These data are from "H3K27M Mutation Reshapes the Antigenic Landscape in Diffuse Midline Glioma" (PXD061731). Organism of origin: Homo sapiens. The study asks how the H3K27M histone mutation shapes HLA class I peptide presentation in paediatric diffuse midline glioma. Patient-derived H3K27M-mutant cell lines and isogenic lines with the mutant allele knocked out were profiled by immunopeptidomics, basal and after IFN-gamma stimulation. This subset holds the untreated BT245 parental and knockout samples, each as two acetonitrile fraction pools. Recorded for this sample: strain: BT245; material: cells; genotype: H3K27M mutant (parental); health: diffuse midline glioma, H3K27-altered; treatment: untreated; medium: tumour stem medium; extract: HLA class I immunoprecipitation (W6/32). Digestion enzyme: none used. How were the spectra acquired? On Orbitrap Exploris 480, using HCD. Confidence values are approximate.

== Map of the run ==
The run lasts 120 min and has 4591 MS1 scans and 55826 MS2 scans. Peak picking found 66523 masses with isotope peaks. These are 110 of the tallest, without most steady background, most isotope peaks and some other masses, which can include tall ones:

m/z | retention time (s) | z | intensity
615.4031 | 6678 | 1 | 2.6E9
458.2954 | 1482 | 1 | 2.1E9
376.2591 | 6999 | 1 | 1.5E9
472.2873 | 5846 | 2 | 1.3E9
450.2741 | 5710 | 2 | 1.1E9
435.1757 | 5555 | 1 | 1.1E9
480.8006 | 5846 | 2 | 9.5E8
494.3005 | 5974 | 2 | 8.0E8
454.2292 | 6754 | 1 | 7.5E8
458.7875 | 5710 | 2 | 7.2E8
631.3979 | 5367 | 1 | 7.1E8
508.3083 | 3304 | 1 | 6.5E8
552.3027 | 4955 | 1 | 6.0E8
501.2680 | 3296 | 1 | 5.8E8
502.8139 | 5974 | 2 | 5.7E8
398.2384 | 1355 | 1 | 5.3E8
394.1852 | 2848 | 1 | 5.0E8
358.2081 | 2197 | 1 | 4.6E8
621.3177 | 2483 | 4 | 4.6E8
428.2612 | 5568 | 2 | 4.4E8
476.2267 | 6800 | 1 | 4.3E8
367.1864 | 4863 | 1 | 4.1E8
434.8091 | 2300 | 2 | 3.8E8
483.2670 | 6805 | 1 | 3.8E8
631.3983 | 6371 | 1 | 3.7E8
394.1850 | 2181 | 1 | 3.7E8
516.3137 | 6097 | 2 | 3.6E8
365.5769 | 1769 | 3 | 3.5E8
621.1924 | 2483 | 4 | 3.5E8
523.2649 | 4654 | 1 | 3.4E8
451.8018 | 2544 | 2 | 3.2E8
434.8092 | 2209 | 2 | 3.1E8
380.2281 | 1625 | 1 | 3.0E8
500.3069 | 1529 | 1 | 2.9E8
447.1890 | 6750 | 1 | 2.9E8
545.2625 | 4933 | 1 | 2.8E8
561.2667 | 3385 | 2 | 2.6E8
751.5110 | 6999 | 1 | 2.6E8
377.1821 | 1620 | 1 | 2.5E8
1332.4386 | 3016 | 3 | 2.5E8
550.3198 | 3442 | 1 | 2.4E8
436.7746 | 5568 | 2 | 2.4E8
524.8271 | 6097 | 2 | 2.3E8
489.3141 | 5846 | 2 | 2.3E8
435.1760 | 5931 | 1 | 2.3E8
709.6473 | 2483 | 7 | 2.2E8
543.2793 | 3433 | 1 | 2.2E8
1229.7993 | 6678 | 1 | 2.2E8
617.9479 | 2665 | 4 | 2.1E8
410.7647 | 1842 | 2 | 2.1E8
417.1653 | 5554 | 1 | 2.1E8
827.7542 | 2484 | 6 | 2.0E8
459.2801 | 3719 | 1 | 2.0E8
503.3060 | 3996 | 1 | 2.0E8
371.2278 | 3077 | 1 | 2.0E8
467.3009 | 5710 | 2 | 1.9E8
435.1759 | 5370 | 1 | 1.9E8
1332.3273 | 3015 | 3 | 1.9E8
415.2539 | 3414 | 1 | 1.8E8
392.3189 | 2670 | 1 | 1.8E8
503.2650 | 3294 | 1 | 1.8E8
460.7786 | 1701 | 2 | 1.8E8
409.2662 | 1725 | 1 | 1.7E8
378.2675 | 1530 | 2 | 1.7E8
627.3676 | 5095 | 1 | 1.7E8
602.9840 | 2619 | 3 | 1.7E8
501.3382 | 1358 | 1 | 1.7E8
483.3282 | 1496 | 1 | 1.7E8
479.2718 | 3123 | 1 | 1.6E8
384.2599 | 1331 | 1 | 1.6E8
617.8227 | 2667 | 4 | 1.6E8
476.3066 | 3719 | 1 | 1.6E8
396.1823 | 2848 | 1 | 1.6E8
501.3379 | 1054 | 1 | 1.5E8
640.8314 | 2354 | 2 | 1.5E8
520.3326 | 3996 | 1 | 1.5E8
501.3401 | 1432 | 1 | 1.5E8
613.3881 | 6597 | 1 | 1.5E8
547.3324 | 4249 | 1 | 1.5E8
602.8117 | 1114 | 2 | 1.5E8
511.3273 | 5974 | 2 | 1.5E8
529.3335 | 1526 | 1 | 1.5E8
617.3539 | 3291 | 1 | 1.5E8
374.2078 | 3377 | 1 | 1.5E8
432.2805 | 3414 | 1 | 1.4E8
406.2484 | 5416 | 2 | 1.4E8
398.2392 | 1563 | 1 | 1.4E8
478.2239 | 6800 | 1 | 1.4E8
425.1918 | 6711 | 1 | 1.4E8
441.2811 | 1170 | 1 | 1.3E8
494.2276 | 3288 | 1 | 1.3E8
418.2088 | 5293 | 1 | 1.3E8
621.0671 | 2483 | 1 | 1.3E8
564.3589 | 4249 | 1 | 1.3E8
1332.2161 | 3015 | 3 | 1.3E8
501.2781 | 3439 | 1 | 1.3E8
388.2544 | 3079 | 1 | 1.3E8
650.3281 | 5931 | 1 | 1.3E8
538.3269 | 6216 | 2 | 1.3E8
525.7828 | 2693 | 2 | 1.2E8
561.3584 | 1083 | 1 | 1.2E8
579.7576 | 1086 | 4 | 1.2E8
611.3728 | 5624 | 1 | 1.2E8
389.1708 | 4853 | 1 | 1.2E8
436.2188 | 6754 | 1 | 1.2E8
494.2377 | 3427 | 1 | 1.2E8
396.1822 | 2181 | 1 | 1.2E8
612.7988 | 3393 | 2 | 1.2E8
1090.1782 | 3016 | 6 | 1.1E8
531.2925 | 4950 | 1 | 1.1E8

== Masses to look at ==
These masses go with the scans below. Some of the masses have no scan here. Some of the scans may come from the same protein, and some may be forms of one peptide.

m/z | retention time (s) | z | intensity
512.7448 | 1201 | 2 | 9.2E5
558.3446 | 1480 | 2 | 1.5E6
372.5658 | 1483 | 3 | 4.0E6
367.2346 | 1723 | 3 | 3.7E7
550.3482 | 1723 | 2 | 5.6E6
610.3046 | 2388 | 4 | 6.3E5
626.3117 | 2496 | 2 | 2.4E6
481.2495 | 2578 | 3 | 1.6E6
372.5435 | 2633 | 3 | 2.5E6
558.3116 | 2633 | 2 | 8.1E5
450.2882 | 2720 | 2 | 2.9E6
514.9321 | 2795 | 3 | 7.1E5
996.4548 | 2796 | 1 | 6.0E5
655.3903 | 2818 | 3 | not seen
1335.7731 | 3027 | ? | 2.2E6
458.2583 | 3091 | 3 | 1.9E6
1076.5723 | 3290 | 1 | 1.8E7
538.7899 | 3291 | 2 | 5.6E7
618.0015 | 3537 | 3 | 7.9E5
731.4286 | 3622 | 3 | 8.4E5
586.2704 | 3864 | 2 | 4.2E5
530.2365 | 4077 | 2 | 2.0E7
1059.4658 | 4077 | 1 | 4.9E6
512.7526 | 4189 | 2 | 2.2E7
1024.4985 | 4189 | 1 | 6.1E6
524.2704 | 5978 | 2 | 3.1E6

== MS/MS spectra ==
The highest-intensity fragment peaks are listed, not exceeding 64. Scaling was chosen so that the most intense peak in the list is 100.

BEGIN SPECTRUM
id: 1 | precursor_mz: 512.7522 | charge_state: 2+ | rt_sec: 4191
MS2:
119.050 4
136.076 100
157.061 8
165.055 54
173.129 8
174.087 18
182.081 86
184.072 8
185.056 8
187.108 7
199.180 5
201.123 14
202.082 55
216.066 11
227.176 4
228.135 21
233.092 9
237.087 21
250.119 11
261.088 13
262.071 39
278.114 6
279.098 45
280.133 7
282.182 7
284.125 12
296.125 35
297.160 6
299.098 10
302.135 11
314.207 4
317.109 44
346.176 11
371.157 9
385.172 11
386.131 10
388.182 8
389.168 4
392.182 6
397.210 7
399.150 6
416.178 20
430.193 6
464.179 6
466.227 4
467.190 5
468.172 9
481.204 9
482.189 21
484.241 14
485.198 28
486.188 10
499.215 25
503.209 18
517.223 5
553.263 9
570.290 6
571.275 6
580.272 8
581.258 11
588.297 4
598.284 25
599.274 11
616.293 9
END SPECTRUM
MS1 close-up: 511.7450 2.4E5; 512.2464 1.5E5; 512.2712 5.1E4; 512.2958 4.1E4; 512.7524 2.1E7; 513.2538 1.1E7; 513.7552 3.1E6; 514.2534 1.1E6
Assigned peaks: 182.081 [y1], 296.125 [y2], 202.082 [b2], 317.109 [b3], 416.178 [b4], 503.209 [b5], 616.293 [b6], 278.114 [y2-H2O], 279.098 [y2-NH3], 392.182 [y3-NH3], 184.072 [b2-H2O], 185.056 [b2-NH3], 299.098 [b3-H2O], 399.150 [b4-NH3], 485.198 [b5-H2O], 486.188 [b5-NH3], 598.284 [b6-H2O], 599.274 [b6-NH3], 174.087 [a2], 388.182 [a4], 588.297 [a6], 173.129 [internal SL-CO], 187.108 [internal VS], 199.180 [internal LL-CO], 201.123 [internal SL], 227.176 [internal LL], 228.135 [internal LN], 284.125 [internal SDV-H2O], 302.135 [internal SDV], 314.207 [internal SLL], 389.168 [internal SDVS], 136.076 [Y immonium]
Best hit: NSDVSLLNY
Assignment confidence: 99%
Protein: Homeodomain-interacting protein kinase 1 (HIPK1, Q86Z02)

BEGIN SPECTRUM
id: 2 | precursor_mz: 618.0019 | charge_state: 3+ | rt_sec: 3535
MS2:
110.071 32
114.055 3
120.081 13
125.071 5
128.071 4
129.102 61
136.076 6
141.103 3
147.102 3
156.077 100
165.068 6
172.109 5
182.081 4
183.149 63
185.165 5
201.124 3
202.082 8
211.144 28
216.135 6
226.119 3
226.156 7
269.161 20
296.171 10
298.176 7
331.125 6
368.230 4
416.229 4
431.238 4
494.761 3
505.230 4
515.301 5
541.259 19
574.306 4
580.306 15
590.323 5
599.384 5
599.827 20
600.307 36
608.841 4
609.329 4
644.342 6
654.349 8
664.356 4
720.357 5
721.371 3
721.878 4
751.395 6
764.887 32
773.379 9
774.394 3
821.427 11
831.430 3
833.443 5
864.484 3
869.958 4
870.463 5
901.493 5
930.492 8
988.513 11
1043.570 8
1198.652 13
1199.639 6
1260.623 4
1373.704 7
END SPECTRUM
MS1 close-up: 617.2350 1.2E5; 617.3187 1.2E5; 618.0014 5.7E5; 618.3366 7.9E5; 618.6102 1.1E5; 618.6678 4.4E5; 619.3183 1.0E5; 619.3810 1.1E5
Assigned peaks: 156.077 [y1], 269.161 [y2], 368.230 [y3], 515.301 [y4], 644.342 [y5], 773.379 [y6], 901.493 [y7], 988.513 [y8], 494.761 [y8^2+], 1198.652 [y10], 599.827 [y10^2+], 664.356 [y11^2+], 721.371 [y12^2+], 764.887 [y13^2+], 821.427 [y14^2+], 869.958 [y15^2+], 580.306 [y15^3+], 211.144 [b2], 654.349 [b6], 751.395 [b7], 864.484 [b8], 183.149 [a2], 201.124 [internal IS], 202.082 [internal SN], 216.135 [internal SK], 298.176 [internal PIS], 331.125 [internal SNE], 505.230 [internal EEFV], 541.259 [internal PISNE], 110.071 [H immonium], 120.081 [F immonium], 721.878 [y12^2+ isotope], 870.463 [y15^2+ isotope]
Best hit: LPISNEPISKEEFVIH
Assignment confidence: 99%
Protein: Leucine-rich repeat transmembrane protein FLRT3 (FLRT3, Q9NZU0)

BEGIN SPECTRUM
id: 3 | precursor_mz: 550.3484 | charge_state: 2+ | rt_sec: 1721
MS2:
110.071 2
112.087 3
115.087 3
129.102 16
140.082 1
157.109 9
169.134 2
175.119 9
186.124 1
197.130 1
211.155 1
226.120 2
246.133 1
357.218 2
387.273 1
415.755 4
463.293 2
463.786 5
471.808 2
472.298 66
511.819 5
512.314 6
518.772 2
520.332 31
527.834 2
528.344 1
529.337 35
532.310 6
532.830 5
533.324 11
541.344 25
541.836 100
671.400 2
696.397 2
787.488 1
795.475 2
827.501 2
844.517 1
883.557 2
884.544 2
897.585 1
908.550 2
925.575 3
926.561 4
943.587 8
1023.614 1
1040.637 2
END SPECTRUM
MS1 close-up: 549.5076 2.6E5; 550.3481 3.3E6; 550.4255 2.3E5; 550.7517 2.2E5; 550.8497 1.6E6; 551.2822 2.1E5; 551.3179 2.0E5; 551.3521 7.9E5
Assigned peaks: 175.119 [y1], 387.273 [y3], 844.517 [y7], 943.587 [y8], 472.298 [y8^2+], 357.218 [b6^2+], 925.575 [b8], 463.293 [b8^2+], 157.109 [y1-H2O], 827.501 [y7-NH3], 926.561 [y8-NH3], 463.786 [y8-NH3^2+], 696.397 [b6-NH3], 795.475 [b7-NH3], 908.550 [b8-NH3], 897.585 [a8], 541.344 [precursor-H2O^2+], 541.836 [precursor-NH3^2+], 112.087 [R-NH3 immonium]
Best hit: RVMGIRVLR
Assignment confidence: 99%
Protein: Exostosin-like 2 (EXTL2, Q9UBQ6)

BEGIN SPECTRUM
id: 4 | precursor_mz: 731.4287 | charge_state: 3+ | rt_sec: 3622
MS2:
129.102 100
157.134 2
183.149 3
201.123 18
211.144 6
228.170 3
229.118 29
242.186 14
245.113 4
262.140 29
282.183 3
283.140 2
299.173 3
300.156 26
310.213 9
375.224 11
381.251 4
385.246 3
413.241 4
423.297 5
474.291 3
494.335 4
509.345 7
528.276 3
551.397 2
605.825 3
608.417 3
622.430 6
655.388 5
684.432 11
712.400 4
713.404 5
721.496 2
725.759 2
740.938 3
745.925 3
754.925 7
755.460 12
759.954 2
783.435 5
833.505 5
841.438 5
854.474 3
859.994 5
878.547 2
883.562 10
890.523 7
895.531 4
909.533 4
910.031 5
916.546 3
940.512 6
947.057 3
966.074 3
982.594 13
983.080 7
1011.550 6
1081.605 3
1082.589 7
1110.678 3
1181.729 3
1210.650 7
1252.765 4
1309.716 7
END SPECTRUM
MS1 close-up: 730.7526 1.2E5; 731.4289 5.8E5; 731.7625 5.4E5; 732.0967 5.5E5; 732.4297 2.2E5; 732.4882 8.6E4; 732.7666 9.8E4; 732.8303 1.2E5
Assigned peaks: 262.140 [y2], 375.224 [y3], 474.291 [y4], 684.432 [y6], 755.460 [y7], 883.562 [y8], 1110.678 [y10], 1181.729 [y11], 1252.765 [y12], 740.938 [y14^2+], 833.505 [y16^2+], 890.523 [y17^2+], 947.057 [y18^2+], 982.594 [y19^2+], 655.388 [y19^3+], 229.118 [b2], 300.156 [b3], 413.241 [b4], 712.400 [b7], 841.438 [b8], 940.512 [b9], 1011.550 [b10], 1082.589 [b11], 1210.650 [b12], 605.825 [b12^2+], 1309.716 [b13], 754.925 [b15^2+], 859.994 [b17^2+], 909.533 [b18^2+], 966.074 [b19^2+], 245.113 [y2-NH3], 745.925 [b15-H2O^2+], 201.123 [a2], 385.246 [a4], 725.759 [precursor-NH3^3+], 183.149 [internal PL-CO], 211.144 [internal PL], 228.170 [internal VK], 242.186 [internal LK], 282.183 [internal APL], 299.173 [internal ALN], 310.213 [internal PLV], 381.251 [internal APLV], 423.297 [internal PLVL], 910.031 [b18^2+ isotope]
Best hit: VEALNGKEVAAQVKAPLVLKD
Assignment confidence: 99%
Protein: Parkinson disease protein 7 (PARK7, Q99497)

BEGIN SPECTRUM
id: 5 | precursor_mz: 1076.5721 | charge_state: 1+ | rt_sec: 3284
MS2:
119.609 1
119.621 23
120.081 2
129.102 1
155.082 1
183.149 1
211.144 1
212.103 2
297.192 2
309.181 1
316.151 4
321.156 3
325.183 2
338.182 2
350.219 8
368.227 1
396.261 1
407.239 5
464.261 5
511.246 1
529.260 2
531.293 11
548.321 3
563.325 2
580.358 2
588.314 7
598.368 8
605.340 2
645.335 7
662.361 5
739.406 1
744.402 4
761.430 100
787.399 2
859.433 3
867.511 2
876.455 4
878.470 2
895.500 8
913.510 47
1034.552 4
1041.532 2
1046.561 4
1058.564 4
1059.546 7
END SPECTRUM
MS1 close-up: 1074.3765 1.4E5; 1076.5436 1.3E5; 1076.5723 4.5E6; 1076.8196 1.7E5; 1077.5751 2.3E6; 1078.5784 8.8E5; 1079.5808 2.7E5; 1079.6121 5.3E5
Assigned peaks: 338.182 [y2], 548.321 [y4], 605.340 [y5], 662.361 [y6], 761.430 [y7], 876.455 [y8], 316.151 [b3], 529.260 [b6], 739.406 [b8], 895.500 [b9], 588.314 [y5-NH3], 645.335 [y6-NH3], 744.402 [y7-NH3], 859.433 [y8-NH3], 511.246 [b6-H2O], 878.470 [b9-NH3], 1058.564 [precursor-H2O], 1059.546 [precursor-NH3], 155.082 [internal GP], 183.149 [internal PL-CO], 211.144 [internal PL], 212.103 [internal GGP]
Best hit: SLDVGGPLRY
Assignment confidence: 99%
Protein: Peroxisomal membrane protein 2 (PXMP2, Q9NR77)

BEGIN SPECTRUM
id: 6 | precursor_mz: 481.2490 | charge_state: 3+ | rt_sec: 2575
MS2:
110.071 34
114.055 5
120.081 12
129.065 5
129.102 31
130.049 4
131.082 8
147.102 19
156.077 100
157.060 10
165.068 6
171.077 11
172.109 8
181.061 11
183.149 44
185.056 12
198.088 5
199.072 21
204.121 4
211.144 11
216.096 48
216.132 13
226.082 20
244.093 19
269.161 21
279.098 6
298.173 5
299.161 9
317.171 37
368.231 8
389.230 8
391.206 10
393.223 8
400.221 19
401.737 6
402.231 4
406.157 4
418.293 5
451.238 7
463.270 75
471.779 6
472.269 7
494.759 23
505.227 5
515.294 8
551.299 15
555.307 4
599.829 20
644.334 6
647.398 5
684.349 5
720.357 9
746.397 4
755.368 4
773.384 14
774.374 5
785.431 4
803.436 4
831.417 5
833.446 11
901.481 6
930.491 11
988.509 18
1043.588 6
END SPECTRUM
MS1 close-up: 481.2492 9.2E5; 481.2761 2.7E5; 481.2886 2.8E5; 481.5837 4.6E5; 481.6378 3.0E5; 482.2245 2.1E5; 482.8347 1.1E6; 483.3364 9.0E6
Relative to scan 2, this peptide measures about 410.26 Da lighter. The peaks in common include scan 2's y3, y4, y5, y6, y7, y8, y8^2+ and y10^2+. Shifted by that mass: that scan's b6 to 244.093 (b2 here).
Assigned peaks: 156.077 [y1], 269.161 [y2], 368.231 [y3], 515.294 [y4], 644.334 [y5], 773.384 [y6], 901.481 [y7], 451.238 [y7^2+], 988.509 [y8], 494.759 [y8^2+], 551.299 [y9^2+], 599.829 [y10^2+], 400.221 [y10^3+], 244.093 [b2], 755.368 [y6-H2O], 226.082 [b2-H2O], 216.096 [a2], 183.149 [internal PI-CO], 211.144 [internal PI], 505.227 [internal EEFV], 110.071 [H immonium], 120.081 [F immonium]
Best hit: NEPISKEEFVIH
Assignment confidence: 99%
Protein: Leucine-rich repeat transmembrane protein FLRT3 (FLRT3, Q9NZU0)

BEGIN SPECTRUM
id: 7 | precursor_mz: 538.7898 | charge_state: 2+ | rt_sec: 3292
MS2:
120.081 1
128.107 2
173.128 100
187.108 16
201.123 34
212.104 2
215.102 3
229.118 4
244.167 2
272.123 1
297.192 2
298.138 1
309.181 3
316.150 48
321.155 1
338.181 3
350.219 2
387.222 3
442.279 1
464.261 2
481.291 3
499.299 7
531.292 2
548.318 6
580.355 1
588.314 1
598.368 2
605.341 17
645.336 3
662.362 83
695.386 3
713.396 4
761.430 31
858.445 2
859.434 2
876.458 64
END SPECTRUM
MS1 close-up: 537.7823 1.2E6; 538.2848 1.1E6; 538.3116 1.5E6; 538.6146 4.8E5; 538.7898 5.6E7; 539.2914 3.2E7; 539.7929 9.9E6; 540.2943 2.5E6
The same neutral mass as scan 5, at another charge and at about the same time. Shared peaks include that scan's b3, y2, y4, y5, y6, y7 and y8.
Assigned peaks: 338.181 [y2], 548.318 [y4], 605.341 [y5], 662.362 [y6], 761.430 [y7], 876.458 [y8], 201.123 [b2], 316.150 [b3], 321.155 [y2-NH3], 531.292 [y4-NH3], 588.314 [y5-NH3], 645.336 [y6-NH3], 858.445 [y8-H2O], 859.434 [y8-NH3], 298.138 [b3-H2O], 173.128 [a2], 187.108 [internal DV-CO], 212.104 [internal GGP], 215.102 [internal DV], 229.118 [internal LD], 272.123 [internal DVG]
Best hit: SLDVGGPLRY
Assignment confidence: 99%
Protein: Peroxisomal membrane protein 2 (PXMP2, Q9NR77)

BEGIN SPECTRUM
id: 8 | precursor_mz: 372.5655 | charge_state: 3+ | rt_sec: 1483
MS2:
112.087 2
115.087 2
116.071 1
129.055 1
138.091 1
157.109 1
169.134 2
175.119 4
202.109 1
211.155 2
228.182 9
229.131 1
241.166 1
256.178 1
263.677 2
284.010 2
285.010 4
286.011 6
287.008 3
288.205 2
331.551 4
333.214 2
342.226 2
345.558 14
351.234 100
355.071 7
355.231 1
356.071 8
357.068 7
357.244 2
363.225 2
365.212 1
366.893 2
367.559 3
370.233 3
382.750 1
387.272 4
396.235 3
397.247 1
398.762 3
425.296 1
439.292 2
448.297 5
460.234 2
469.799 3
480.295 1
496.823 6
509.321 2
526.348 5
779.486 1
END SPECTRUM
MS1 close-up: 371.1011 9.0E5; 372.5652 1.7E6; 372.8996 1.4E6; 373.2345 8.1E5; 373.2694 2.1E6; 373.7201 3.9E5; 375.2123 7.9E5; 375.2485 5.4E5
Compared with scan 3, this peptide measures about 15.99 Da heavier. Recurring here: that scan's y1 and y3. Shifted by that mass, divided by the ion's charge: scan 3's b6^2+ to 365.212, y8^2+ to 480.295.
Assigned peaks: 175.119 [y1], 288.205 [y2], 387.272 [y3], 357.244 [y6^2+], 480.295 [y8^2+], 256.178 [b2], 202.109 [b3^2+], 460.234 [b4], 365.212 [b6^2+], 157.109 [y1-H2O], 526.348 [y4-NH3], 263.677 [y4-NH3^2+], 448.297 [y8-CH4SO^2+], 396.235 [b4-CH4SO], 509.321 [b5-CH4SO], 228.182 [a2], 351.234 [precursor-CH4SO^3+], 366.893 [precursor-NH3^3+], 112.087 [R-NH3 immonium]
Best hit: RVM[Oxidation]GIRVLR
Assignment confidence: 90%
Protein: Exostosin-like 2 (EXTL2, Q9UBQ6)

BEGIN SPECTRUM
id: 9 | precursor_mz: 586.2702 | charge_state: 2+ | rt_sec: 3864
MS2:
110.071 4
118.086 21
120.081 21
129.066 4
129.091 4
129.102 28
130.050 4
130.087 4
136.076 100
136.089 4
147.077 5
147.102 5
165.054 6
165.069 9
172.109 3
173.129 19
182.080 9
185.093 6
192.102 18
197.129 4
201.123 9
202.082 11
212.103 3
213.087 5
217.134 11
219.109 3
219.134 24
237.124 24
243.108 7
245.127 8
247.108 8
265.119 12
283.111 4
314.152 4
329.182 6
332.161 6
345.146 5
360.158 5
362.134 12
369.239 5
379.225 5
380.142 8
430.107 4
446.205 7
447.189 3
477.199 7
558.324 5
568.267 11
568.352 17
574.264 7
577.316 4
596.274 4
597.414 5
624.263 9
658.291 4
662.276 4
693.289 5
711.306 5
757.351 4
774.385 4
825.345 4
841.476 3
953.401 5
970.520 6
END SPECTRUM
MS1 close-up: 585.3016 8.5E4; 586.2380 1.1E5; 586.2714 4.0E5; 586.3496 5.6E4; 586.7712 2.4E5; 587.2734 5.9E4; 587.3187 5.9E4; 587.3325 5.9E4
Assigned peaks: 118.086 [y1], 219.134 [y2], 265.119 [b2], 380.142 [b3], 477.199 [b4], 624.263 [b5], 711.306 [b6], 825.345 [b7], 953.401 [b8], 201.123 [y2-H2O], 329.182 [y3-H2O], 774.385 [y7-H2O], 247.108 [b2-H2O], 362.134 [b3-H2O], 693.289 [b6-H2O], 237.124 [a2], 596.274 [a5], 185.093 [internal DP-CO], 202.082 [internal SN], 213.087 [internal DP], 217.134 [internal PF-CO], 243.108 [internal NQ], 245.127 [internal PF], 314.152 [internal PFS-H2O], 332.161 [internal PFS], 360.158 [internal DPF], 446.205 [internal PFSN], 447.189 [internal DPFS], 574.264 [internal PFSNQ], 120.081 [F immonium], 136.076 [Y immonium]
Best hit: YTDPFSNQTV
Assignment confidence: 99%
Protein: Proton-activated chloride channel (PACC1, Q9H813)

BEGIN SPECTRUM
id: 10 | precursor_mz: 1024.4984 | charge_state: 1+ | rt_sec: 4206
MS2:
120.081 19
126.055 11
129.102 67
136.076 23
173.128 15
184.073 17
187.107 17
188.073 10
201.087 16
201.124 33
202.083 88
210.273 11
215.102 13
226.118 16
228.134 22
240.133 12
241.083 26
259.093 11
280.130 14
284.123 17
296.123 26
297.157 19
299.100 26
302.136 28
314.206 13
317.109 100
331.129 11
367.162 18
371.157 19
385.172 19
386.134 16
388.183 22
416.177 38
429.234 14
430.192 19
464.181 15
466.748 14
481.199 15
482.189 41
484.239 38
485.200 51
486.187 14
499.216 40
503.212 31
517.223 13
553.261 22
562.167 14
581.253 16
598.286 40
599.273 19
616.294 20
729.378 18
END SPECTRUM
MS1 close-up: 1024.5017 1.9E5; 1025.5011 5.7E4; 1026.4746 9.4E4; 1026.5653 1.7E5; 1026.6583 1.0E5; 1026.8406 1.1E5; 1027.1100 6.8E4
Same neutral mass as scan 1, at another charge and at about the same time. Recurring here: that scan's b2, b3, b4, b5, b6 and y2.
Assigned peaks: 296.123 [y2], 202.083 [b2], 317.109 [b3], 416.177 [b4], 503.212 [b5], 616.294 [b6], 729.378 [b7], 485.200 [b5-H2O], 486.187 [b5-NH3], 598.286 [b6-H2O], 599.273 [b6-NH3], 388.183 [a4], 284.123 [internal SDV-H2O], 302.136 [internal SDV], 314.206 [internal SLL], 136.076 [Y immonium]
Best hit: NSDVSLLNY
Assignment confidence: 99%
Protein: Homeodomain-interacting protein kinase 1 (HIPK1, Q86Z02)

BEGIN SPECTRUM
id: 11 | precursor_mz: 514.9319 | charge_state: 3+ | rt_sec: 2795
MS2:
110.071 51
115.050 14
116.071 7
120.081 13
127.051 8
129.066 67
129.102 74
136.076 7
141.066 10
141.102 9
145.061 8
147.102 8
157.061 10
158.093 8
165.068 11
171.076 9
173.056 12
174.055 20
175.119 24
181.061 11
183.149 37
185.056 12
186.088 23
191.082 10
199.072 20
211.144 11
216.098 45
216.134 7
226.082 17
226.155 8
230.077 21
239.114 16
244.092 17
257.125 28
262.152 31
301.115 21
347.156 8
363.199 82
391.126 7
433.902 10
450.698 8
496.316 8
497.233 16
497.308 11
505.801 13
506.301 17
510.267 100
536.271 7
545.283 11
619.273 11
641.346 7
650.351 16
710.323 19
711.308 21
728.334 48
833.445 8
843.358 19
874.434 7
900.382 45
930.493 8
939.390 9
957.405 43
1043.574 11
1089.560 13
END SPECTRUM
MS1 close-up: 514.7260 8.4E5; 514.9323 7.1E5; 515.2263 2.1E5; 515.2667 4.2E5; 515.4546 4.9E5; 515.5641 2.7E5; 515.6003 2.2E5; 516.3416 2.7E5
Compared with scan 6, the neutral mass is about 101.05 Da heavier. Recurring here: scan 6's b2. Shifted by that mass, divided by the ion's charge: that scan's y1 to 257.125 (y2 here), y6 to 874.434 (y7 here), y8 to 1089.560 (y9 here), y8^2+ to 545.283 (y9^2+ here), y10^2+ to 650.351 (y11^2+ here).
Assigned peaks: 257.125 [y2], 129.066 [y2^2+], 874.434 [y7], 1089.560 [y9], 545.283 [y9^2+], 650.351 [y11^2+], 433.902 [y11^3+], 244.092 [b2], 239.114 [y2-H2O], 641.346 [y11-H2O^2+], 226.082 [b2-H2O], 216.098 [a2], 110.071 [H immonium], 120.081 [F immonium]
Best hit: NEPISKEEFVIHT
Assignment confidence: 90%
Protein: Leucine-rich repeat transmembrane protein FLRT3 (FLRT3, Q9NZU0)

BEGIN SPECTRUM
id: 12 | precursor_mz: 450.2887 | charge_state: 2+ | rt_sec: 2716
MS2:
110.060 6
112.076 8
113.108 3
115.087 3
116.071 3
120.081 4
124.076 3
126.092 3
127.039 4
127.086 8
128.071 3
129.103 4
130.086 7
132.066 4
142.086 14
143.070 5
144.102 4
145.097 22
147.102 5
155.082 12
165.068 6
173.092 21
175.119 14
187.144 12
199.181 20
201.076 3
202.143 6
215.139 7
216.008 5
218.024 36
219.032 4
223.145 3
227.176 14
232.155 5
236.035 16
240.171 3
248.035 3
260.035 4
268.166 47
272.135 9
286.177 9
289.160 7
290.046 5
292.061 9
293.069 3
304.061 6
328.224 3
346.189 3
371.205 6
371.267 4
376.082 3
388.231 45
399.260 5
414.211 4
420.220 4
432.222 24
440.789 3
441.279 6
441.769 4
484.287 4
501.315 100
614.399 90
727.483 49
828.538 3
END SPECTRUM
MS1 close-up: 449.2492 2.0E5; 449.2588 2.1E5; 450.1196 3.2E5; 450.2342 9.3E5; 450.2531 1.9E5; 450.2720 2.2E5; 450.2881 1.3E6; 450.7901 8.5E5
Assigned peaks: 175.119 [y1], 289.160 [y2], 388.231 [y3], 501.315 [y4], 614.399 [y5], 727.483 [y6], 828.538 [y7], 173.092 [b2], 286.177 [b3], 399.260 [b4], 272.135 [y2-NH3], 371.205 [y3-NH3], 484.287 [y4-NH3], 155.082 [b2-H2O], 268.166 [b3-H2O], 145.097 [a2], 371.267 [a4], 441.279 [precursor-H2O^2+], 187.144 [internal TL-CO], 199.181 [internal LL-CO], 215.139 [internal TL], 227.176 [internal LL], 328.224 [internal TLL]
Best hit: ATLLIVNR
Assignment confidence: 98%
Protein: E3 ubiquitin-protein ligase BRE1B (RNF40, O75150)

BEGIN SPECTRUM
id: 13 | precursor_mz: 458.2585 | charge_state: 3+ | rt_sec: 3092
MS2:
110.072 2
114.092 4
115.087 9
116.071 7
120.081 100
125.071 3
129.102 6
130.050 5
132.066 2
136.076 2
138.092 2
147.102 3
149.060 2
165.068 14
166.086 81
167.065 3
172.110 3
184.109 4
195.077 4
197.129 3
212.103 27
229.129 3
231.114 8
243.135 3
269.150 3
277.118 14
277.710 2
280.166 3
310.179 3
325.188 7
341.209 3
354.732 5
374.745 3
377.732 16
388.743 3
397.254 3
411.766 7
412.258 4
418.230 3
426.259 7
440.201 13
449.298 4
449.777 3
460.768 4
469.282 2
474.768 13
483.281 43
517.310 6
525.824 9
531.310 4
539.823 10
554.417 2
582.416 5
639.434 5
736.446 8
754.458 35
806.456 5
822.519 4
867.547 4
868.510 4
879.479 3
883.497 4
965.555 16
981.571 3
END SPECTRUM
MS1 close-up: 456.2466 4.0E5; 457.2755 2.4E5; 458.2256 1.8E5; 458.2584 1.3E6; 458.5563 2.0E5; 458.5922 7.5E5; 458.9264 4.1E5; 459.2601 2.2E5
Assigned peaks: 166.086 [y1], 639.434 [b6], 754.458 [b7], 377.732 [b7^2+], 426.259 [b8^2+], 965.555 [b9], 483.281 [b9^2+], 539.823 [b10^2+], 277.118 [y2-H2O], 736.446 [b7-H2O], 474.768 [b9-NH3^2+], 531.310 [b10-NH3^2+], 184.109 [internal PN-CO], 212.103 [internal PN], 243.135 [internal LE], 325.188 [internal PNL], 120.081 [F immonium]
Best hit: ARKLIGDPNLEF
Assignment confidence: 99%
Protein: GTP-binding nuclear protein Ran (RAN, P62826)

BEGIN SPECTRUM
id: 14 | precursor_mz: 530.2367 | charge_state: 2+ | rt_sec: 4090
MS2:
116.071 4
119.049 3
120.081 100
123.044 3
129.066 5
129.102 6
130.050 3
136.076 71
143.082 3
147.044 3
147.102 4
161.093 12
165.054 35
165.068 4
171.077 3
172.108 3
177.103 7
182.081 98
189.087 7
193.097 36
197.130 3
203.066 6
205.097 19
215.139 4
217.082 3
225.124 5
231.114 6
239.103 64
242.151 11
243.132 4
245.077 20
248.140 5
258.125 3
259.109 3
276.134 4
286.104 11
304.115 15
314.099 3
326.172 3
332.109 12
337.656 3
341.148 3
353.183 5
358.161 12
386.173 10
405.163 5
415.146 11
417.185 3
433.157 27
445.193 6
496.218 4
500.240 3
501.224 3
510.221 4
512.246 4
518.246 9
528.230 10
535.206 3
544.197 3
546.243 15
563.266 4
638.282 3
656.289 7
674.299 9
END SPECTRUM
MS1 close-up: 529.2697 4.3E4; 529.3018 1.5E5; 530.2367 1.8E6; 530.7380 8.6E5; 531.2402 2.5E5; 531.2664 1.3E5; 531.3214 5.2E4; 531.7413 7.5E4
Assigned peaks: 182.081 [y1], 239.103 [y2], 386.173 [y3], 189.087 [b2], 304.115 [b3], 433.157 [b4], 546.243 [b5], 674.299 [b6], 496.218 [y4-H2O], 171.077 [b2-H2O], 286.104 [b3-H2O], 415.146 [b4-H2O], 528.230 [b5-H2O], 656.289 [b6-H2O], 161.093 [a2], 405.163 [a4], 518.246 [a5], 177.103 [internal FG-CO], 203.066 [internal SD], 205.097 [internal FG], 217.082 [internal DE-CO], 242.151 [internal LQ], 245.077 [internal DE], 248.140 [internal QF-CO], 276.134 [internal QF], 314.099 [internal SDE-H2O], 332.109 [internal SDE], 358.161 [internal DEL], 445.193 [internal SDEL], 120.081 [F immonium], 136.076 [Y immonium]
Best hit: TSDELQFGY
Assignment confidence: 99%
Protein: Exostosin-2 (EXT2, Q93063)

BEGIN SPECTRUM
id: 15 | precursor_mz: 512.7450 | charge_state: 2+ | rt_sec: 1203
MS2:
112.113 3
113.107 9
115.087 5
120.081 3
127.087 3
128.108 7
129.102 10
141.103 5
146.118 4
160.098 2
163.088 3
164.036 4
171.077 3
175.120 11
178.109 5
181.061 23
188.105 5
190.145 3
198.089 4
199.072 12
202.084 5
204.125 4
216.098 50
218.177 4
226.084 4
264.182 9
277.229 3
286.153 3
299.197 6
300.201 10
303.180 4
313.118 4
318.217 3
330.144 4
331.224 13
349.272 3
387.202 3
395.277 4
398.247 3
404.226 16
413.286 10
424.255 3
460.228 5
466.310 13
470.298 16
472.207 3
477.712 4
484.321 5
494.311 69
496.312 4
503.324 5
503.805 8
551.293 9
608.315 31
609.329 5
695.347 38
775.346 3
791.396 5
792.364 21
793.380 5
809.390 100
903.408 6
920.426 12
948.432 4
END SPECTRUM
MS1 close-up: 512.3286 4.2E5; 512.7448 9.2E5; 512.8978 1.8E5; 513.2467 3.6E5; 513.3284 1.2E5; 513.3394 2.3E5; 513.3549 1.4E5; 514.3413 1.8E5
Assigned peaks: 175.120 [y1], 303.180 [y2], 404.226 [y3], 551.293 [y4], 608.315 [y5], 695.347 [y6], 809.390 [y7], 216.098 [b2], 330.144 [b3], 286.153 [y2-NH3], 387.202 [y3-NH3], 792.364 [y7-NH3], 920.426 [y8-NH3], 460.228 [y8-H2O^2+], 198.089 [b2-H2O], 199.072 [b2-NH3], 313.118 [b3-NH3], 188.105 [a2], 202.084 [internal NS], 120.081 [F immonium]
Best hit: SQNSGFTQR
Assignment confidence: 99%
Protein: Solute carrier family 35 member F5 (SLC35F5, Q8WV83)

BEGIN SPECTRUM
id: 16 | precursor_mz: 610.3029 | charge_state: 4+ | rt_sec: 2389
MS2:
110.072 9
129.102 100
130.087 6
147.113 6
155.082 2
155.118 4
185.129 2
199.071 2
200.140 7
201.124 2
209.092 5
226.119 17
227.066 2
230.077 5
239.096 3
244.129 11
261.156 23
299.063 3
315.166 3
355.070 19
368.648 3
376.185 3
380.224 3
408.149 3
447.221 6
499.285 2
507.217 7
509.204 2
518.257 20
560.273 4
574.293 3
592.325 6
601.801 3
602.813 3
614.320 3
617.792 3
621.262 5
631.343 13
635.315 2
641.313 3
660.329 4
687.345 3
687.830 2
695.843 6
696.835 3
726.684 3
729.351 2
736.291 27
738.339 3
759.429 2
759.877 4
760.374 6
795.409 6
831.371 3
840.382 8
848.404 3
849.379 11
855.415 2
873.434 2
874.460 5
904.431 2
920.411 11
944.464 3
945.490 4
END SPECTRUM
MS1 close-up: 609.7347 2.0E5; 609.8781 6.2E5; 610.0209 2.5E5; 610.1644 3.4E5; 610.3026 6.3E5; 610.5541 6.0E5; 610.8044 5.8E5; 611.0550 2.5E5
Assigned peaks: no assignments
Best hit: no reliable match

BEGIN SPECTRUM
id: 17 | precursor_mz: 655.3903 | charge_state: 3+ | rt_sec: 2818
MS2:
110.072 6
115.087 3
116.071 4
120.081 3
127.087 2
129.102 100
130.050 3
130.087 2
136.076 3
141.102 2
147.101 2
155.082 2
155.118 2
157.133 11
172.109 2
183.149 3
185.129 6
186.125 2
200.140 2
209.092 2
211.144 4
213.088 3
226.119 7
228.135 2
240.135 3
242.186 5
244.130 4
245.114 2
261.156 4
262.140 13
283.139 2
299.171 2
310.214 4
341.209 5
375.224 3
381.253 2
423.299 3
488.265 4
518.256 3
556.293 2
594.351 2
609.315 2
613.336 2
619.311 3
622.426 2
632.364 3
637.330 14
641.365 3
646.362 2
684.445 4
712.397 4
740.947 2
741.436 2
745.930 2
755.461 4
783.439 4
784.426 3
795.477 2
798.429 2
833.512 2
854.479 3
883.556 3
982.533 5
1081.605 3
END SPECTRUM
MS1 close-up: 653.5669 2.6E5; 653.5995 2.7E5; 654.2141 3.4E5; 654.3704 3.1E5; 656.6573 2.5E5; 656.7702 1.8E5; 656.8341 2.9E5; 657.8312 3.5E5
Compared with scan 4, the neutral mass is about 228.12 Da lighter. Recurring here: scan 4's y2, y3, y7, y8, y14^2+ and y16^2+. Shifted by that mass: that scan's b4 to 185.129 (b2 here), b8 to 613.336 (b6 here), b9 to 712.397 (b7 here), b10 to 783.439 (b8 here), b11 to 854.479 (b9 here).
Assigned peaks: 262.140 [y2], 375.224 [y3], 755.461 [y7], 883.556 [y8], 740.947 [y14^2+], 833.512 [y16^2+], 185.129 [b2], 299.171 [b3], 613.336 [b6], 712.397 [b7], 783.439 [b8], 854.479 [b9], 982.533 [b10], 1081.605 [b11], 745.930 [b15^2+], 795.477 [b16^2+], 244.130 [y2-H2O], 245.114 [y2-NH3], 632.364 [b13-NH3^2+], 157.133 [a2], 310.214 [internal PLV], 381.253 [internal APLV], 423.299 [internal PLVL]
Best hit: ALNGKEVAAQVKAPLVLKD
Assignment confidence: 99%
Protein: Parkinson disease protein 7 (PARK7, Q99497)

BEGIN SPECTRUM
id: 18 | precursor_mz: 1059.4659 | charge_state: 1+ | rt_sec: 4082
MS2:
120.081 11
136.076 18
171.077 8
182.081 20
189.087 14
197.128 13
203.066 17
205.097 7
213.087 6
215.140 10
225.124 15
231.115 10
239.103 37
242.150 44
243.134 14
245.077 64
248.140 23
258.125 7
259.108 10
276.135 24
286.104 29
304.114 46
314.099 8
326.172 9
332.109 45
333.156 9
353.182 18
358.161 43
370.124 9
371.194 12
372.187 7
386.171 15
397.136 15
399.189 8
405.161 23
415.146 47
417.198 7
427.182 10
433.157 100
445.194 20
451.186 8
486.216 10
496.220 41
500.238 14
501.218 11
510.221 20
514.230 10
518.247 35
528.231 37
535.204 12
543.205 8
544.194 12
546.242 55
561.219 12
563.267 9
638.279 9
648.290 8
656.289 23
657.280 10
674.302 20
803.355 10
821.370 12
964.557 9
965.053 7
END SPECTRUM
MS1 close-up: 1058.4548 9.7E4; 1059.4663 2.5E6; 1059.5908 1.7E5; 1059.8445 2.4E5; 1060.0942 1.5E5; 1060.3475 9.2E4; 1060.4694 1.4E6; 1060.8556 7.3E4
The same neutral mass as scan 14, at another charge and at about the same time. Shared peaks include scan 14's b2, b3, b4, b5, b6, y1, y2 and y3.
Assigned peaks: 182.081 [y1], 239.103 [y2], 386.171 [y3], 514.230 [y4], 189.087 [b2], 304.114 [b3], 433.157 [b4], 546.242 [b5], 674.302 [b6], 821.370 [b7], 496.220 [y4-H2O], 415.146 [b4-H2O], 528.231 [b5-H2O], 656.289 [b6-H2O], 657.280 [b6-NH3], 803.355 [b7-H2O], 405.161 [a4], 518.247 [a5], 314.099 [internal SDE-H2O], 332.109 [internal SDE], 333.156 [internal QFG], 353.182 [internal ELQ-H2O], 358.161 [internal DEL], 371.194 [internal ELQ], 445.194 [internal SDEL], 120.081 [F immonium], 136.076 [Y immonium]
Best hit: TSDELQFGY
Assignment confidence: 99%
Protein: Exostosin-2 (EXT2, Q93063)

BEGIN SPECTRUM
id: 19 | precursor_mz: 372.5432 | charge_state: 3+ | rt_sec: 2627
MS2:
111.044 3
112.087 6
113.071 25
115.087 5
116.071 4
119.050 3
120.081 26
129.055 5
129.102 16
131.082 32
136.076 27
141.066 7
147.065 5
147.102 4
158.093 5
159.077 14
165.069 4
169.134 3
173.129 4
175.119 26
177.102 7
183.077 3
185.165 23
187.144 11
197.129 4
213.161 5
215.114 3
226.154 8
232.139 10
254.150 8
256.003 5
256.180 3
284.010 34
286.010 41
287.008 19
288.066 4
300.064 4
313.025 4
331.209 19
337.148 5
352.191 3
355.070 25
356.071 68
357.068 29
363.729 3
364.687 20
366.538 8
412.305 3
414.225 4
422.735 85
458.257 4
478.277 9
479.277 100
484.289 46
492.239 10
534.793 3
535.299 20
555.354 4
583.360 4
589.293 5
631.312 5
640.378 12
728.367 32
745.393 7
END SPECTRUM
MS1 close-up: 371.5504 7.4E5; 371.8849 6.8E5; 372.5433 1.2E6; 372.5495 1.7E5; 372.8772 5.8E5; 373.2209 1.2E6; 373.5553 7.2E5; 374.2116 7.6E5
Assigned peaks: 175.119 [y1], 492.239 [y3], 745.393 [y5], 422.735 [y6^2+], 479.277 [y7^2+], 159.077 [b2], 158.093 [y1-NH3], 631.312 [y4-NH3], 728.367 [y5-NH3], 364.687 [y5-NH3^2+], 414.225 [y6-NH3^2+], 141.066 [b2-H2O], 254.150 [b3-H2O], 131.082 [a2], 366.538 [precursor-H2O^3+], 112.087 [R-NH3 immonium]
Best hit: GTIVPRWMR
Assignment confidence: 99%
Protein: Neutral alpha-glucosidase AB (GANAB, Q14697)
Apparently also in the isolation window: RVLDVGFVGR, 3+, precursor 373.22. Ions: 232.139 [y2], 256.180 [b2], 331.209 [y3], 478.277 [y4], 484.289 [b4], 535.299 [y5], 583.360 [b5], 640.378 [b6]

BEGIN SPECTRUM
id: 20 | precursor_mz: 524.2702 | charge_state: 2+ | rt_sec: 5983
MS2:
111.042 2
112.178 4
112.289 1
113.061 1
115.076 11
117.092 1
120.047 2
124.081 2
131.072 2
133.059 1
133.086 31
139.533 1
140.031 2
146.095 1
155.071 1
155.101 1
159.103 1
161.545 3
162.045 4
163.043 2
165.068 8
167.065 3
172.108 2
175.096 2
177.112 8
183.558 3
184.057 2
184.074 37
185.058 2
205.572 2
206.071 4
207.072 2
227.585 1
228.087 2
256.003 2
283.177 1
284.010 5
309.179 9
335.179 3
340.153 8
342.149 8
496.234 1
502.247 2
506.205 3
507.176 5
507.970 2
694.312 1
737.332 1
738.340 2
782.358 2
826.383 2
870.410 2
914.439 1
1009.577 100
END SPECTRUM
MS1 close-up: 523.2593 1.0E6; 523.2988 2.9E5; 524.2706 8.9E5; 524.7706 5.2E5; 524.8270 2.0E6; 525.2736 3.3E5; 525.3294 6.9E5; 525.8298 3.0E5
Assigned peaks: no assignments
Best hit: no peptide assigned

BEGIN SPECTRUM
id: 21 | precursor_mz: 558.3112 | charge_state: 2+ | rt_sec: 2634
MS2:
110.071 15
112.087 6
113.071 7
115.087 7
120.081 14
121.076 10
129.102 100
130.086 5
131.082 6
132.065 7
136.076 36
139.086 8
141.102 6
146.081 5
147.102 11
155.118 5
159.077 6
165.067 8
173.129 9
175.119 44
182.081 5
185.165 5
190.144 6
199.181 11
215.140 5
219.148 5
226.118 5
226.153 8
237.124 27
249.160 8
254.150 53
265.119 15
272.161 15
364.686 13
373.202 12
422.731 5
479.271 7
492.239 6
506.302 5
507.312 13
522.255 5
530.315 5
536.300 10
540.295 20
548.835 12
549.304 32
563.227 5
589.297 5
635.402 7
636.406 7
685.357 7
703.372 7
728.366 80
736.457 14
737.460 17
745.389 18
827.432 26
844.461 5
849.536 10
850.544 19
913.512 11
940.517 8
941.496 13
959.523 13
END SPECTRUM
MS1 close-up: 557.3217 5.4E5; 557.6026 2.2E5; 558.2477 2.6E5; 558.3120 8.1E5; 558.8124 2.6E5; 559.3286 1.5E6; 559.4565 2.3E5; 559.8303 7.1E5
The same neutral mass as scan 19, in a different charge state and at about the same time. Shared peaks include that scan's b2, y1, y3, y5, y6^2+ and y7^2+.
Assigned peaks: 175.119 [y1], 492.239 [y3], 745.389 [y5], 373.202 [y5^2+], 844.461 [y6], 422.731 [y6^2+], 479.271 [y7^2+], 159.077 [b2], 272.161 [b3], 941.496 [b8], 728.366 [y5-NH3], 364.686 [y5-NH3^2+], 827.432 [y6-NH3], 940.517 [y7-NH3], 254.150 [b3-H2O], 131.082 [a2], 913.512 [a8], 549.304 [precursor-H2O^2+], 112.087 [R-NH3 immonium]
Best hit: GTIVPRWMR
Assignment confidence: 99%
Protein: Neutral alpha-glucosidase AB (GANAB, Q14697)

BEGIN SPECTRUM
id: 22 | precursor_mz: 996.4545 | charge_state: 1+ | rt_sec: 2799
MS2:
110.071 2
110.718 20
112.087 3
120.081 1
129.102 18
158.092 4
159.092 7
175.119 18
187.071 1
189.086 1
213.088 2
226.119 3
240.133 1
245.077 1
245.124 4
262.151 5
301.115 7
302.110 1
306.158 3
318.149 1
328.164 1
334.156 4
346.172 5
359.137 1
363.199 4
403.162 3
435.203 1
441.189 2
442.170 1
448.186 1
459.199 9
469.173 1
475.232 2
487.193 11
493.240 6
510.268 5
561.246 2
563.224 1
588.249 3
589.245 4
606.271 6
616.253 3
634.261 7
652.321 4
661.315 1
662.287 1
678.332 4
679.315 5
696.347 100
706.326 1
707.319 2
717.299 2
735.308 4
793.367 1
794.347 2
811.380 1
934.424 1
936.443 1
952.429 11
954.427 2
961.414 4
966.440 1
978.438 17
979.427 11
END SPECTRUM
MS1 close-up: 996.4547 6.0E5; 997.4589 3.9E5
Assigned peaks: 175.119 [y1], 262.151 [y2], 363.199 [y3], 510.268 [y4], 696.347 [y5], 811.380 [y6], 301.115 [b4], 487.193 [b5], 634.261 [b6], 735.308 [b7], 493.240 [y4-NH3], 678.332 [y5-H2O], 679.315 [y5-NH3], 793.367 [y6-H2O], 794.347 [y6-NH3], 616.253 [b6-H2O], 717.299 [b7-H2O], 158.092 [a3], 459.199 [a5], 606.271 [a6], 707.319 [a7], 978.438 [precursor-H2O], 979.427 [precursor-NH3], 189.086 [internal TS], 306.158 [internal WF-CO], 334.156 [internal WF], 359.137 [internal GDW], 435.203 [internal WFT], 112.087 [R-NH3 immonium], 120.081 [F immonium], 159.092 [W immonium]
Best hit: AGGDWFTSR
Assignment confidence: 99%
Protein: Serine/threonine-protein phosphatase 2A 65 kDa regulatory subunit A alpha isoform (PPP2R1A, P30153)

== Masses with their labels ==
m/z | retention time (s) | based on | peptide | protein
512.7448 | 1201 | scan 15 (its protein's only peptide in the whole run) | SQNSGFTQR | SLC35F5 (rests on one peptide)
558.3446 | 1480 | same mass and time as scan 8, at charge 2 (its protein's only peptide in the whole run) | RVM[Oxidation]GIRVLR | EXTL2 (rests on one peptide)
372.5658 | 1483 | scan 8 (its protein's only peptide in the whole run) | RVM[Oxidation]GIRVLR | EXTL2 (rests on one peptide)
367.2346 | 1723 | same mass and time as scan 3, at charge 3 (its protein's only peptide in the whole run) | RVMGIRVLR | EXTL2 (rests on one peptide)
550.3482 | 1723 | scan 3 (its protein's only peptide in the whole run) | RVMGIRVLR | EXTL2 (rests on one peptide)
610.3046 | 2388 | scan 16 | no label | -
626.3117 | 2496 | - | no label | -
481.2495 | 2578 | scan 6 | NEPISKEEFVIH | FLRT3
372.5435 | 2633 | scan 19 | GTIVPRWMR | GANAB
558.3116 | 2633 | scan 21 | GTIVPRWMR | GANAB
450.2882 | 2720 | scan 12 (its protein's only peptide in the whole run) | ATLLIVNR | RNF40 (rests on one peptide)
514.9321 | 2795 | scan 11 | NEPISKEEFVIHT | FLRT3
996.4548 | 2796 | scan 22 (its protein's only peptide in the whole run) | AGGDWFTSR | PPP2R1A (rests on one peptide)
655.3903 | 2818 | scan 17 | ALNGKEVAAQVKAPLVLKD | PARK7
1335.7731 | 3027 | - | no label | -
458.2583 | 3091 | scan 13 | ARKLIGDPNLEF | RAN
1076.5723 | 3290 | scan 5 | SLDVGGPLRY | PXMP2
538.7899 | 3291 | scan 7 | SLDVGGPLRY | PXMP2
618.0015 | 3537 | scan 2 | LPISNEPISKEEFVIH | FLRT3
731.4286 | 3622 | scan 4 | VEALNGKEVAAQVKAPLVLKD | PARK7
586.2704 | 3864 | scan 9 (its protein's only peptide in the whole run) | YTDPFSNQTV | PACC1 (rests on one peptide)
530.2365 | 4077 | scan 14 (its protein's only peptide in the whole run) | TSDELQFGY | EXT2 (rests on one peptide)
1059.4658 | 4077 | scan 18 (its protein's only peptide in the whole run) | TSDELQFGY | EXT2 (rests on one peptide)
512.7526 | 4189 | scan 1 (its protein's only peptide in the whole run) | NSDVSLLNY | HIPK1 (rests on one peptide)
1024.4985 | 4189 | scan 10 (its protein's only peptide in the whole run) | NSDVSLLNY | HIPK1 (rests on one peptide)
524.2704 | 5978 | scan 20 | no label | -

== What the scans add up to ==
- Scans 2, 6 and 11: 3 peptides of Leucine-rich repeat transmembrane protein FLRT3 (FLRT3, Q9NZU0). These scans cover residues 597-613 of its 649 residues.
- Scans 4 and 17: 2 peptides of Parkinson disease protein 7 (PARK7, Q99497). These scans cover residues 169-189 of its 189 residues.